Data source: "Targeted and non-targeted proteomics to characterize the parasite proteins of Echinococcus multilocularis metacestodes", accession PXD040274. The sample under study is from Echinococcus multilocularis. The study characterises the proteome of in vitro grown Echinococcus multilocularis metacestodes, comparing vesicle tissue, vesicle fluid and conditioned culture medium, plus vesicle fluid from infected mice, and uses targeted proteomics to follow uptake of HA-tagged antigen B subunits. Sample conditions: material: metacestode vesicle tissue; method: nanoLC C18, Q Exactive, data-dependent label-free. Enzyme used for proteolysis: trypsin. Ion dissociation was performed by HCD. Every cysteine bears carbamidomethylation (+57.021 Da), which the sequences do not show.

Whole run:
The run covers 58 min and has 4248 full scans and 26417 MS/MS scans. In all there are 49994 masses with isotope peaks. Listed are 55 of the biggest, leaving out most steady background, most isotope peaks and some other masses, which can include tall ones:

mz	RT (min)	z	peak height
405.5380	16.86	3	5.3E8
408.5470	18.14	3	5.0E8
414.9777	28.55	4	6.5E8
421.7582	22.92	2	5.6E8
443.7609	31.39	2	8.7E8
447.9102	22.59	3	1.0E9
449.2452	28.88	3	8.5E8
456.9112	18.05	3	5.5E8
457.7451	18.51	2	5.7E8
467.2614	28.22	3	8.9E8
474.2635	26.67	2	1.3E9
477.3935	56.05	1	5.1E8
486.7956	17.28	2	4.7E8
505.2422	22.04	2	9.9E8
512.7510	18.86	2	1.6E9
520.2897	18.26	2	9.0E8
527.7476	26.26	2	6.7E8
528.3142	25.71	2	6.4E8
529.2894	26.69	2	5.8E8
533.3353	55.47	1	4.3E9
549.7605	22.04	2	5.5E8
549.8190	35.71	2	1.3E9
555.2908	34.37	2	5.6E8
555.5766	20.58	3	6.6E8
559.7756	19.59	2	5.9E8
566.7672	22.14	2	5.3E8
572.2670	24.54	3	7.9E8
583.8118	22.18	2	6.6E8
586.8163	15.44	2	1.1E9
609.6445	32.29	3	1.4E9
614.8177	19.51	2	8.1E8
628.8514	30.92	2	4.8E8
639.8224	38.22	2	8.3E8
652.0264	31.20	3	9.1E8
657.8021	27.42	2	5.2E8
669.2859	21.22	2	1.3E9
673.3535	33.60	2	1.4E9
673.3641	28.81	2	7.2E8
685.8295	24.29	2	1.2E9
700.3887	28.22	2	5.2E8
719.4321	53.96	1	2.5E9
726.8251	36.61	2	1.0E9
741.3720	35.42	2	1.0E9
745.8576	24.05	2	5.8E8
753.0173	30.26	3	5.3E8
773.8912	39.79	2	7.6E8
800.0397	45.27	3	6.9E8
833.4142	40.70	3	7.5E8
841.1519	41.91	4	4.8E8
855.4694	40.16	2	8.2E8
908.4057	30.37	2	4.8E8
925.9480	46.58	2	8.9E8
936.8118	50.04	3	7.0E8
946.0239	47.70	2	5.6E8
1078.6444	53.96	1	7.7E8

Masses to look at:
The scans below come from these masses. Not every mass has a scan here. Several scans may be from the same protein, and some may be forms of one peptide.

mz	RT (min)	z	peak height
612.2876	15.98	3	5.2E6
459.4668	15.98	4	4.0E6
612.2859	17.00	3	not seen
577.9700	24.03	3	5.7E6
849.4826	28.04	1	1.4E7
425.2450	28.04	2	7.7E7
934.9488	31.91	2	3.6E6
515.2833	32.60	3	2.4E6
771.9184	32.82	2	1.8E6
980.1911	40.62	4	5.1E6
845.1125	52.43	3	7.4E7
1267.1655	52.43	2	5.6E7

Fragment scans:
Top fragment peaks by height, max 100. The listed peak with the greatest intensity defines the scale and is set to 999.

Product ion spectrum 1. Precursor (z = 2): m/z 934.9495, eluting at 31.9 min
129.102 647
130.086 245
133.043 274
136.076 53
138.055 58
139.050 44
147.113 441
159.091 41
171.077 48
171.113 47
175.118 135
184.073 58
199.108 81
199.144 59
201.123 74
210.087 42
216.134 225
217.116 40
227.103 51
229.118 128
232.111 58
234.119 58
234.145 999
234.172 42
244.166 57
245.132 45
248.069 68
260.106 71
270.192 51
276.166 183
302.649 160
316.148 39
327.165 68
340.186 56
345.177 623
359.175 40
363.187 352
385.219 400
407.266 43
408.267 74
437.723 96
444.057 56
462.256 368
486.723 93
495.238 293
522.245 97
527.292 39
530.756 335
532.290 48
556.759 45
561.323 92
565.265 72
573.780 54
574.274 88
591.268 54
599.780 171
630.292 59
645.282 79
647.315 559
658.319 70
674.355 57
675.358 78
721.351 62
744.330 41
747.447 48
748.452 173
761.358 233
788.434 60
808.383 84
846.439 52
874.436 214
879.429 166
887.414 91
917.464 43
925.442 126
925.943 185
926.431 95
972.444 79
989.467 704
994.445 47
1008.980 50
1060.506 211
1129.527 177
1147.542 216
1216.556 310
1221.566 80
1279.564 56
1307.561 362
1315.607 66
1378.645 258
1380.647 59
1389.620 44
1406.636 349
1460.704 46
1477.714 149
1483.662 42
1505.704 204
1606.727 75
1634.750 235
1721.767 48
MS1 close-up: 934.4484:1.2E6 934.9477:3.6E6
What each peak is: y2 (234.145), b8 (989.467), y1-H2O (129.102), y3-H2O (345.177), b5 (647.315), y1 (147.113), b3 (385.219), y4 (462.256), b11 (1307.561), y3 (363.187), b12 (1406.636), b9++ (530.756), b8++ (495.238), immonium C(cam) (133.043), a12 (1378.645), y1-NH3 (130.086), b14 (1634.750), b6 (761.358), y2-H2O (216.134), b10 (1147.542), b7 (874.436), b9 (1060.506), b13 (1505.704), prec-NH3++ (925.943), b10-H2O (1129.527), y8 (879.429), a13 (1477.714), internal-ID (229.118), prec-H2O++ (925.442), b9-NH3++ (522.245), b8-NH3++ (486.723), y5 (561.323), b10++ (574.274), y7 (808.383), y11 (1221.566), b11-H2O++ (645.282), b8-NH3 (972.444), internal-ID-CO (201.123), b10-H2O++ (565.265), internal-CV (260.106), internal-SC (248.069), y6 (721.351), b5-NH3 (630.292), internal-VV (199.144), internal-CV-CO (232.111), a11 (1279.564), b2 (270.192), b4 (532.290), b15 (1721.767), y9 (994.445), b12-NH3 (1389.620), y13 (1483.662), b6-NH3 (744.330), internal-CVV (359.175), y2-NH3 (217.116), internal-VES (316.148)
First choice: RIDFDNLDASCVVESK picked at isotope +1 [0.99]
From: Expressed conserved protein (EmuJ_000170100, A0A087VZT3)

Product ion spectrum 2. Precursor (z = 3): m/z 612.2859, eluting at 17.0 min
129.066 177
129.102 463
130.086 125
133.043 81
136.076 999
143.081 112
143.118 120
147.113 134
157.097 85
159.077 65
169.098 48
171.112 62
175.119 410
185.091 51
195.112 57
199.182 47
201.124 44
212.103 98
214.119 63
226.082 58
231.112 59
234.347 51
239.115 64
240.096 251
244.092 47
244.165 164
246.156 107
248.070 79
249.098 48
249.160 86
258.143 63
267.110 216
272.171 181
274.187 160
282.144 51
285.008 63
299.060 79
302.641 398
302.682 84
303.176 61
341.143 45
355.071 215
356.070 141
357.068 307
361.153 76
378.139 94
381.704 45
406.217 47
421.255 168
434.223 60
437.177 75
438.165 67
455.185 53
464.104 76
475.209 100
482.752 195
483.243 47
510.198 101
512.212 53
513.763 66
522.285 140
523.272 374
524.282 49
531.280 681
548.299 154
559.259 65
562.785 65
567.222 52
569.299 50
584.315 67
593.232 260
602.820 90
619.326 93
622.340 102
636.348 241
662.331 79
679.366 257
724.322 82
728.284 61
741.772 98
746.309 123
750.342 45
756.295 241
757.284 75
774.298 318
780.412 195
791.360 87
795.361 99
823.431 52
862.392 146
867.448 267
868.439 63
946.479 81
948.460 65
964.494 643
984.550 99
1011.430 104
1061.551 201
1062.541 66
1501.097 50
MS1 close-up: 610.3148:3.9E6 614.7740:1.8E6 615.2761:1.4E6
What each peak is: immonium Y (136.076), y11++ (531.280), y10 (964.494), internal-GV-CO (129.102), y1 (175.119), y5 (523.272), b6 (774.298), y9 (867.448), b5-H2O (593.232), y7 (679.366), b6-H2O (756.295), b2 (267.110), y11 (1061.551), y8 (780.412), y10++ (482.752), y2 (272.171), a6 (746.309), y6 (622.340), b4 (510.198), b3-H2O (378.139), internal-GV (157.097), y10-H2O (946.479), y7-NH3 (662.331), b6-NH3 (757.284), internal-TG (159.077), a2 (239.115), internal-GVG (214.119), internal-TGV (258.143), y9++ (434.223), internal-EN-H2O (226.082), internal-PP (195.112), internal-PPS (282.144), internal-PS (185.091), b2-H2O (249.098), internal-EN (244.092), y8-H2O++ (381.704)
First choice: HEENTYPPSTGVGGHPR [0.99]
From: Expressed conserved protein (EmuJ_000170100, A0A087VZT3)

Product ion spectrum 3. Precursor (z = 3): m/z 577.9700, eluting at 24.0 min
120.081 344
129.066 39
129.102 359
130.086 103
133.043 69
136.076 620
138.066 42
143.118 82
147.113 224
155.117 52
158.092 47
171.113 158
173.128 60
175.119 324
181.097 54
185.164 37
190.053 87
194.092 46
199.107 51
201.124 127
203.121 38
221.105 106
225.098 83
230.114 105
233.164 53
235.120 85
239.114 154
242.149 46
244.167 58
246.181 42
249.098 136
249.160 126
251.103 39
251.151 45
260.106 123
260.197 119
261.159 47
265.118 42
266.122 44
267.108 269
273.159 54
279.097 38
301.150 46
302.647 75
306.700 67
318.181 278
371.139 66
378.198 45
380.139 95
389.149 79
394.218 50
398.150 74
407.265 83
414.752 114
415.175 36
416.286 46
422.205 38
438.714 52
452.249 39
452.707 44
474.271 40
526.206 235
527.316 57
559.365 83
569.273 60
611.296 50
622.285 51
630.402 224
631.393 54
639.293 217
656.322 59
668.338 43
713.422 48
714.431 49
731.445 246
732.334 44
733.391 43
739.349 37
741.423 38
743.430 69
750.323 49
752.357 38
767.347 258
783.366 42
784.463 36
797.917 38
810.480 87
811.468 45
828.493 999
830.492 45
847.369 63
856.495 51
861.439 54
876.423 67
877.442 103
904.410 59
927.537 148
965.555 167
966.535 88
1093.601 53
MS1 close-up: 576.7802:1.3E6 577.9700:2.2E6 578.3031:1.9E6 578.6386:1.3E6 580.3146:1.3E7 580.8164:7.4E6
What each peak is: y8 (828.493), y1 (175.119), b2 (267.108), b6 (767.347), y7 (731.445), b4 (526.206), y6 (630.402), b5 (639.293), y9 (965.555), internal-PT-CO (171.113), a2 (239.114), b2-H2O (249.098), internal-SL (201.124), internal-MQ (260.106), y8++ (414.752), b3-H2O (380.139), y8-H2O (810.480), internal-HP (235.120), y5 (559.365), internal-EMQ (389.149), b3 (398.150), y6-H2O++ (306.700), internal-EMQ-H2O (371.139), internal-SL-CO (173.128), b7 (904.410), internal-PT-H2O (181.097), y10 (1093.601), internal-PT (199.107), b11-NH3++ (622.285), a5 (611.296), b6-NH3 (750.323), y7-H2O (713.422), y1-NH3 (158.092), internal-QI (242.149), y8-NH3 (811.468), b7++ (452.707), y13++ (733.391), y9-H2O++ (474.271), y14++ (797.917)
First choice: HEMQIQHPTASLIAR [0.99]
From: T complex protein 1 subunit zeta (EmuJ_000140900, A0A077RCZ4)

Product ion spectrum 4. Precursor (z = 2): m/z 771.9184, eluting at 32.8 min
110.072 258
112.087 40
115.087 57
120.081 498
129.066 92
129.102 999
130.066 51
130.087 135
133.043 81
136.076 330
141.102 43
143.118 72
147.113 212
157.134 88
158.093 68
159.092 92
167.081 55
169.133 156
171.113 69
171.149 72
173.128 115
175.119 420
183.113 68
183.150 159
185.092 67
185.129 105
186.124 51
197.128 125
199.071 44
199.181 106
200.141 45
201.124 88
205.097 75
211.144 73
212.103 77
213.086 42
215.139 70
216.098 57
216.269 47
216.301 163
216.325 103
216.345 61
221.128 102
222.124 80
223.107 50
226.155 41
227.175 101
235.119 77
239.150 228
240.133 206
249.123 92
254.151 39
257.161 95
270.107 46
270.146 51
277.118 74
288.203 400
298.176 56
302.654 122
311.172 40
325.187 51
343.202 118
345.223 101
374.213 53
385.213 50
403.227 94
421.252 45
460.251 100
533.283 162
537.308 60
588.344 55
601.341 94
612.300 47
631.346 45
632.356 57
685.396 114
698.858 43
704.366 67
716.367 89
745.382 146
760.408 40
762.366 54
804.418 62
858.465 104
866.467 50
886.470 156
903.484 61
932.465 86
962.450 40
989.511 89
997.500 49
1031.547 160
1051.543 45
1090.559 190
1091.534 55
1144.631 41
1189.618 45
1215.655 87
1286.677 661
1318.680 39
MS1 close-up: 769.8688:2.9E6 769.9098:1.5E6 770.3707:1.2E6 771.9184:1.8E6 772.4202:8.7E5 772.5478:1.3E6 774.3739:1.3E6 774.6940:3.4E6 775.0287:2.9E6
What each peak is: y11 (1286.677), y1 (175.119), y2 (288.203), b2-H2O (239.150), b2-NH3 (240.133), y9 (1090.559), y6 (745.382), y7 (858.465), b2 (257.161), y3 (403.227), y8 (989.511), y1-NH3 (158.093), b5-NH3 (537.308), internal-PVT (298.176), internal-QPV (325.187), y3-H2O (385.213), y5 (631.346), y10 (1189.618), y12-H2O++ (698.858), immonium R-NH3 (112.087)
First choice: KQPVTMLNIDDLR [0.99]
From: Expressed conserved protein (EmuJ_000170100, A0A087VZT3)

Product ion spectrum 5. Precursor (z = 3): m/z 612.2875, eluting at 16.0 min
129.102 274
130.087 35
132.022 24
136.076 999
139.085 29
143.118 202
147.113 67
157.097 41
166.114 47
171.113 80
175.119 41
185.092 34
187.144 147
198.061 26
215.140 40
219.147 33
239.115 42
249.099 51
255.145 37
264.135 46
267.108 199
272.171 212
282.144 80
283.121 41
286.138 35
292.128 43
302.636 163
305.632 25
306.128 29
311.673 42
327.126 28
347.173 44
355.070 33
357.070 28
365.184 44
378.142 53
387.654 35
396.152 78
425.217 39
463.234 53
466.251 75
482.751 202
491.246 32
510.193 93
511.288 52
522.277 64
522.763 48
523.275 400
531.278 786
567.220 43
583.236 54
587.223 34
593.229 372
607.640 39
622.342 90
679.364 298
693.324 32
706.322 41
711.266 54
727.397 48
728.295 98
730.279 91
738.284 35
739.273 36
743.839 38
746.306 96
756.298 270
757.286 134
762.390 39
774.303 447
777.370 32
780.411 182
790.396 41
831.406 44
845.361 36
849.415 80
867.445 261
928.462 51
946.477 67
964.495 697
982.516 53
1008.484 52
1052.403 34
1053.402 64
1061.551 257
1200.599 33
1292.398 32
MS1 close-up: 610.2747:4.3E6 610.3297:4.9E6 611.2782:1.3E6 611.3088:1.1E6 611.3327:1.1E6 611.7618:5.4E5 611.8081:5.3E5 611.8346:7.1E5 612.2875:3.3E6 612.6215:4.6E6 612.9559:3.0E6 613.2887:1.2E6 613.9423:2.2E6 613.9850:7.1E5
The same precursor as scan 2. The peaks in common include scan 2's y6, y7, y8, y9, y10, y10++, y11 and y11++.
What each peak is: immonium Y (136.076), y11++ (531.278), y10 (964.495), b6 (774.303), y5 (523.275), b5-H2O (593.229), y7 (679.364), internal-GV-CO (129.102), b6-H2O (756.298), y9 (867.445), y11 (1061.551), y2 (272.171), y10++ (482.751), b2 (267.108), y8 (780.411), b6-NH3 (757.286), a6 (746.306), b4 (510.193), y6 (622.342), internal-PPS (282.144), b3 (396.152), y4 (466.251), y10-H2O (946.477), y11-H2O++ (522.277), b3-H2O (378.142), b2-H2O (249.099), y11-NH3++ (522.763), internal-PPS-H2O (264.135), a2 (239.115), y6++ (311.673), internal-GV (157.097), y1 (175.119), y8-H2O (762.390), y9-H2O++ (425.217), y2-NH3 (255.145), b6++ (387.654), internal-PST (286.138), internal-PS (185.092), b5++ (306.128)
First choice: HEENTYPPSTGVGGHPR [0.99]
From: Expressed conserved protein (EmuJ_000170100, A0A087VZT3)

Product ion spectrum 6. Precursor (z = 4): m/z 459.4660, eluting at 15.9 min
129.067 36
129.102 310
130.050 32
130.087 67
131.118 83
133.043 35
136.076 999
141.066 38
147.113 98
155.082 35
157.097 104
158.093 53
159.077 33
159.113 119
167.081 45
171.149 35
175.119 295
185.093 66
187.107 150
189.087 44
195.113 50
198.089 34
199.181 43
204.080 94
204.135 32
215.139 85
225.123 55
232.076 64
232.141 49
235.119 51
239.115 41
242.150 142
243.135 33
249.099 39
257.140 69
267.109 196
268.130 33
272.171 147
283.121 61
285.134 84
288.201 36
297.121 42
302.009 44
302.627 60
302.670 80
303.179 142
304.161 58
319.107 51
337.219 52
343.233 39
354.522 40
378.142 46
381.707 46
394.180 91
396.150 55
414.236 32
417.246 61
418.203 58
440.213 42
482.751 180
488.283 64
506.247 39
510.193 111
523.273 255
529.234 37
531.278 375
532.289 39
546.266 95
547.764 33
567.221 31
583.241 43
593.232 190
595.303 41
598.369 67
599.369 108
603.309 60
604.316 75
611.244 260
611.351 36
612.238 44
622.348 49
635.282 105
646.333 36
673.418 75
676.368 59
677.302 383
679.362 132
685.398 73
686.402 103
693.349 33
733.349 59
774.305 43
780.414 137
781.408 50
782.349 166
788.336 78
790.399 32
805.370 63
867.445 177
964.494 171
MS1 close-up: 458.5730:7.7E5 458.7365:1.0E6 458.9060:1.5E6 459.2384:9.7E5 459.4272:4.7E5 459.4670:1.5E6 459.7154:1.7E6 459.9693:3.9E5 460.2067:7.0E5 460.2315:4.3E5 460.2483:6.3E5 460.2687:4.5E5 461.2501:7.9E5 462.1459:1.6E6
The same neutral mass as scan 2, at another charge. Recurring here: that scan's y5, y6, y7, y8, y9, y10, y10++ and y11++.
What each peak is: immonium Y (136.076), y11++ (531.278), internal-GV-CO (129.102), y1 (175.119), b5 (611.244), y5 (523.273), b2 (267.109), b5-H2O (593.232), y10++ (482.751), y9 (867.445), y10 (964.494), b15++ (782.349), y2 (272.171), y8 (780.414), y7 (679.362), b4 (510.193), internal-GV (157.097), internal-PS (185.093), b3 (396.150), y1-NH3 (158.093), internal-HP (235.119), internal-PP (195.113), y6 (622.348), b3-H2O (378.142), y8-H2O++ (381.707), internal-PS-H2O (167.081), internal-ST (189.087), b6 (774.305), b5-H2O++ (297.121), internal-PPSTG (440.213), a2 (239.115), y11+++ (354.522), b2-H2O (249.099), y5-NH3 (506.247), internal-TG-H2O (141.066), internal-TG (159.077)
First choice: HEENTYPPSTGVGGHPR [0.99]
From: Expressed conserved protein (EmuJ_000170100, A0A087VZT3)

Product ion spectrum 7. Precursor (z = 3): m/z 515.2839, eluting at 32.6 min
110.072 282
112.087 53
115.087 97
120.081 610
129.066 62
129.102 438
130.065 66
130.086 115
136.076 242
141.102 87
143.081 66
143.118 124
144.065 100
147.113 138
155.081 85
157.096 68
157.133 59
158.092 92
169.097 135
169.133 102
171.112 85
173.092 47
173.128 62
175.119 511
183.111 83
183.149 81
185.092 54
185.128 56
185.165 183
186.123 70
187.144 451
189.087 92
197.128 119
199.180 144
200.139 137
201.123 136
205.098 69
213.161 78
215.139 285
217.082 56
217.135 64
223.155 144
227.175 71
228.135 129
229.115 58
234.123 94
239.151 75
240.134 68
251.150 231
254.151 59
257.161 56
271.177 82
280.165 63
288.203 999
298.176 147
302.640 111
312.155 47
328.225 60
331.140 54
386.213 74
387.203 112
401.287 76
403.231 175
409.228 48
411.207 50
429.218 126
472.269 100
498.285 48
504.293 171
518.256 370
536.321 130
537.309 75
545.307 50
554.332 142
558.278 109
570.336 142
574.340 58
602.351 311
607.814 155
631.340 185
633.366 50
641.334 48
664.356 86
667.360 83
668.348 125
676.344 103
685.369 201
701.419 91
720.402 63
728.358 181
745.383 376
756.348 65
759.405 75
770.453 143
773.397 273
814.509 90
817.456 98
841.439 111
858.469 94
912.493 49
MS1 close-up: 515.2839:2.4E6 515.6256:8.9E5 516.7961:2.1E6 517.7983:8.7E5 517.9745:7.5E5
What each peak is: y2 (288.203), b2-H2O++ (120.081), y1 (175.119), y6 (745.383), y4 (518.256), b6 (685.369), y5 (631.340), y6-NH3 (728.358), y3 (403.231), b9-H2O++ (504.293), internal-PVT (298.176), b5 (554.332), b3-NH3++ (169.097), b5-H2O (536.321), internal-PVTM (429.218), b6-NH3 (668.348), y7-NH3 (841.439), b12-NH3++ (676.344), y7 (858.469), y1-NH3 (158.092), b6-H2O (667.360), y2-NH3 (271.177), b2-H2O (239.151), b2-NH3 (240.134), internal-PVT-H2O (280.165), b2 (257.161), immonium R-NH3 (112.087), b8 (912.493)
First choice: KQPVTMLNIDDLR picked at isotope +1 [0.99]
From: Expressed conserved protein (EmuJ_000170100, A0A087VZT3)

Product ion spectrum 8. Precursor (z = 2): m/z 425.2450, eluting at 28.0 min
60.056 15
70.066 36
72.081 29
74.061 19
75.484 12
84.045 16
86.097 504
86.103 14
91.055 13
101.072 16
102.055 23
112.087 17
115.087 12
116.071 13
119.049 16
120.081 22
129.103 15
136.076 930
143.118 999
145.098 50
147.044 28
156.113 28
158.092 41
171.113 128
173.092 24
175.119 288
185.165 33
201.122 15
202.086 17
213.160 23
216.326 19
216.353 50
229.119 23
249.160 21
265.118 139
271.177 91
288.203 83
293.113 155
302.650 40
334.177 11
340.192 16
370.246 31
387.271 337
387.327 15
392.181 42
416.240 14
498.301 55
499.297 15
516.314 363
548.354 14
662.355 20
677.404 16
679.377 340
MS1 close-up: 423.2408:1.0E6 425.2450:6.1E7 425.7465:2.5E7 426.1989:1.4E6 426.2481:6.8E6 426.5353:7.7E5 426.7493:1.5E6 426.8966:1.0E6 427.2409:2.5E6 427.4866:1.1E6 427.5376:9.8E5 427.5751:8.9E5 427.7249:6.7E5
What each peak is: a2 (143.118), immonium Y (136.076), immonium L/I (86.097), y4 (516.314), y5 (679.377), y3 (387.271), y1 (175.119), internal-YE (293.113), internal-YE-CO (265.118), b2 (171.113), y2-NH3 (271.177), y2 (288.203), y4-H2O (498.301), internal-YEV (392.181), y1-NH3 (158.092), internal-VL-CO (185.165), y3-NH3 (370.246), immonium V (72.081), internal-EV (229.119), immonium E (102.055), internal-VL (213.160), y5-NH3 (662.355), immonium R-NH3 (112.087), immonium E-H2O (84.045), y5++ (340.192), internal-EV-CO (201.122), prec-H2O++ (416.240), b3 (334.177)
First choice: GLYEVLR [0.99]
From: T complex protein 1 subunit zeta (EmuJ_000140900, A0A077RCZ4)

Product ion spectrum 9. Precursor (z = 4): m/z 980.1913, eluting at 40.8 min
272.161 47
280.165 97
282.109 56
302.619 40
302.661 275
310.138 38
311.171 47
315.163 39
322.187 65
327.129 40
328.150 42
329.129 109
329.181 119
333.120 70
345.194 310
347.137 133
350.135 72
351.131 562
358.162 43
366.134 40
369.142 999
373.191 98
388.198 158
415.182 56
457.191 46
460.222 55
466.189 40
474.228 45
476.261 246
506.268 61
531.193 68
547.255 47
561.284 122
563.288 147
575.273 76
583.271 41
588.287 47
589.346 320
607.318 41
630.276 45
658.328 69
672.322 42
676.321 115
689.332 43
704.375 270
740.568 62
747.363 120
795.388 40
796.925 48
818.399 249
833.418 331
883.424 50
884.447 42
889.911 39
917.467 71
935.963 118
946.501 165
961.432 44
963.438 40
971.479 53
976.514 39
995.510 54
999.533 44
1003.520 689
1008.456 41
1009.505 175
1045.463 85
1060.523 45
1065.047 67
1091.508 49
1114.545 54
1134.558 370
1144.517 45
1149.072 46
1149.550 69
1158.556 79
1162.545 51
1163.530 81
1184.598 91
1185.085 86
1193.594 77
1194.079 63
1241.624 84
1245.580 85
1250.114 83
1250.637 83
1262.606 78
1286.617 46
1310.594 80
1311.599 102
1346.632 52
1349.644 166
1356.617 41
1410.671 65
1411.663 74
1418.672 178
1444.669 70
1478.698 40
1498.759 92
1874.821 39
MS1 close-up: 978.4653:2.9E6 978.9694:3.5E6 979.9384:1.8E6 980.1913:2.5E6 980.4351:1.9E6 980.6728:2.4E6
What each peak is: no assignments
First choice: not identified

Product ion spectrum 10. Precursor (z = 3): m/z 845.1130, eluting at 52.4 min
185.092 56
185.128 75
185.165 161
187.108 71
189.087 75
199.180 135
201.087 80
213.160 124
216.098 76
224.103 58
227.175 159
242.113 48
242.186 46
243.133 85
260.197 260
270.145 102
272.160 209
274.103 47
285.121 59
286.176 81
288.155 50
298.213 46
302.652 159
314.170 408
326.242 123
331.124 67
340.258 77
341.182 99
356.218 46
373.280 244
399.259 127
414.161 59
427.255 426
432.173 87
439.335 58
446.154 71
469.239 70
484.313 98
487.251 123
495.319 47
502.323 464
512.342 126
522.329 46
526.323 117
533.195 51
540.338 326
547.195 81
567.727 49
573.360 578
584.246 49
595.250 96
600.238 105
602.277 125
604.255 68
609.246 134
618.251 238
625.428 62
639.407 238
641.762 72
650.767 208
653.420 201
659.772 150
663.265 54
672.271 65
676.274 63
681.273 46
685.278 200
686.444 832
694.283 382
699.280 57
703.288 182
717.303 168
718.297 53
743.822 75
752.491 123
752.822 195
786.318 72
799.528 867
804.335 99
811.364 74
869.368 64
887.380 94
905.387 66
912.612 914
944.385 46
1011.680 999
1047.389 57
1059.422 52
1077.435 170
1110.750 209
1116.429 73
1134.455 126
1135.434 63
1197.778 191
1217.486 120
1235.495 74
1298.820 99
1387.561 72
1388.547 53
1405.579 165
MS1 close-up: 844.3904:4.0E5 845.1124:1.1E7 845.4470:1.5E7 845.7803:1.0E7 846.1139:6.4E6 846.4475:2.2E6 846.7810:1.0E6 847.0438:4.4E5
What each peak is: y9 (1011.680), y8 (912.612), y7 (799.528), y6 (686.444), y5 (573.360), y4 (502.323), internal-LIAE (427.255), internal-IAE (314.170), y2 (260.197), y3 (373.280), b3 (272.160), y10 (1110.750), y11 (1197.778), b11 (1077.435), b7 (717.303), b15-H2O (1405.579), internal-VI-CO (185.165), internal-IL (227.175), internal-IL-CO (199.180), internal-SVVI (399.259), b12 (1134.455), b6 (602.277), internal-VI (213.160), internal-VIL (326.242), b5 (487.251), b13-H2O (1217.486), internal-TSV-H2O (270.145), b8 (804.335), b4-H2O (341.182), y12 (1298.820), y4-H2O (484.313), b9-H2O (887.380), internal-TSQD (432.173), internal-EL (243.133), internal-SVV (286.176), internal-AE (201.087), internal-ILI (340.258), internal-SQ (216.098), internal-IA (185.128), internal-TS (189.087), b13 (1235.495), internal-SQDD (446.154), internal-SV (187.108), b5-H2O (469.239), internal-SQD (331.124), b9 (905.387), b11-H2O (1059.422), internal-TSV (288.155), internal-TGD (274.103), internal-LIA (298.213), internal-ELL (356.218), b10-H2O (944.385), y2-H2O (242.186)
First choice: VATSQDDSTGDGTTSVVILIAELLK [0.99]
From: T complex protein 1 subunit zeta (EmuJ_000140900, A0A077RCZ4)

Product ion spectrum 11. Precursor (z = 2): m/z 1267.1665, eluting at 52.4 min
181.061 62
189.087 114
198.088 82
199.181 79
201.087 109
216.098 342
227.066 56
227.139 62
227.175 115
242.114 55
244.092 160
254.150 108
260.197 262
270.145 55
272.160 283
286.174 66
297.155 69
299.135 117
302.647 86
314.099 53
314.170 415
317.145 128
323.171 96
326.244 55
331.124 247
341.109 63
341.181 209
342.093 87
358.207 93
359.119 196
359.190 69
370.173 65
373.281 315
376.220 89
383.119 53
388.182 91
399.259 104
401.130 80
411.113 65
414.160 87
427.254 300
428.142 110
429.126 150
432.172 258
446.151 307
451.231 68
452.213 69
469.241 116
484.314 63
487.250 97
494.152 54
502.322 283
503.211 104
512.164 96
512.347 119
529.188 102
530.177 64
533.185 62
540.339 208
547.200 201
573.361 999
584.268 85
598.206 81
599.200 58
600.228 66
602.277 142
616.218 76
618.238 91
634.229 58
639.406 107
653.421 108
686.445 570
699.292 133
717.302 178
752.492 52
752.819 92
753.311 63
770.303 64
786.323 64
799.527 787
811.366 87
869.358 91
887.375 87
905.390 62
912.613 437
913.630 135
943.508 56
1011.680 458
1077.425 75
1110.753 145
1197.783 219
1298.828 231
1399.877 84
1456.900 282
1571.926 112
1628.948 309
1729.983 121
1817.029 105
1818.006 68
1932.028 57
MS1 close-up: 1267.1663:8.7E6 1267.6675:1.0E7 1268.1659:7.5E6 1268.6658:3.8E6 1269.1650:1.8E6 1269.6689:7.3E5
The same neutral mass as scan 10, at another charge and at about the same time. The peaks in common include scan 10's y5, y6, y7, y8, y9, y10, y11 and y12.
What each peak is: y5 (573.361), y7 (799.527), y6 (686.445), y9 (1011.680), y8 (912.613), internal-IAE (314.170), internal-SQ (216.098), y3 (373.281), y16 (1628.948), internal-SQDD (446.151), internal-LIAE (427.254), b3 (272.160), y4 (502.322), y14 (1456.900), y2 (260.197), internal-TSQD (432.172), internal-SQD (331.124), y12 (1298.828), y11 (1197.783), b4-H2O (341.181), internal-QDD (359.119), b7 (717.302), internal-QD (244.092), y10 (1110.753), b6 (602.277), b7-H2O (699.292), internal-TSQ (317.145), y17 (1729.983), internal-TSQ-H2O (299.135), b5-H2O (469.241), internal-IL (227.175), internal-TS (189.087), y15 (1571.926), internal-AE (201.087), b3-H2O (254.150), y18 (1817.029), internal-SVVI (399.259), b5 (487.250), internal-ATSQ (388.182), b9-H2O (887.375), b6-H2O (584.268), y13 (1399.877), internal-SQ-H2O (198.088), internal-IL-CO (199.181), b11 (1077.425), b4 (359.190), internal-SVV (286.174), b8-H2O (786.323), y4-H2O (484.314), b9 (905.390), internal-VIL (326.244)
First choice: VATSQDDSTGDGTTSVVILIAELLK [0.99]
From: T complex protein 1 subunit zeta (EmuJ_000140900, A0A077RCZ4)

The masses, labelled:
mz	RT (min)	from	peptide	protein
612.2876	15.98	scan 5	HEENTYPPSTGVGGHPR	Expressed conserved protein (A0A087VZT3)
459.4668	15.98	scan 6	HEENTYPPSTGVGGHPR	Expressed conserved protein (A0A087VZT3)
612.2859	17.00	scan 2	HEENTYPPSTGVGGHPR	Expressed conserved protein (A0A087VZT3)
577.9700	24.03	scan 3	HEMQIQHPTASLIAR	T complex protein 1 subunit zeta (A0A077RCZ4)
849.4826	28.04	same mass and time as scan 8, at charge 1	GLYEVLR	T complex protein 1 subunit zeta (A0A077RCZ4)
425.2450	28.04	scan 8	GLYEVLR	T complex protein 1 subunit zeta (A0A077RCZ4)
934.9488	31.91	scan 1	RIDFDNLDASCVVESK picked at isotope +1	Expressed conserved protein (A0A087VZT3)
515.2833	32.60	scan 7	KQPVTMLNIDDLR picked at isotope +1	Expressed conserved protein (A0A087VZT3)
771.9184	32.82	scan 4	KQPVTMLNIDDLR	Expressed conserved protein (A0A087VZT3)
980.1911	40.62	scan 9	unknown	-
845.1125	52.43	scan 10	VATSQDDSTGDGTTSVVILIAELLK	T complex protein 1 subunit zeta (A0A077RCZ4)
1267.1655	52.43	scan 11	VATSQDDSTGDGTTSVVILIAELLK	T complex protein 1 subunit zeta (A0A077RCZ4)

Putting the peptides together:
- Scans 1, 2, 4, 5, 6 and 7: 3 peptides of Expressed conserved protein (EmuJ_000170100, A0A087VZT3). These scans cover residues 35-50, 60-76 and 206-218 of its 263 residues.
- Scans 3, 8, 10 and 11: 3 peptides of T complex protein 1 subunit zeta (EmuJ_000140900, A0A077RCZ4). These scans cover residues 29-35 and 65-104 of its 547 residues.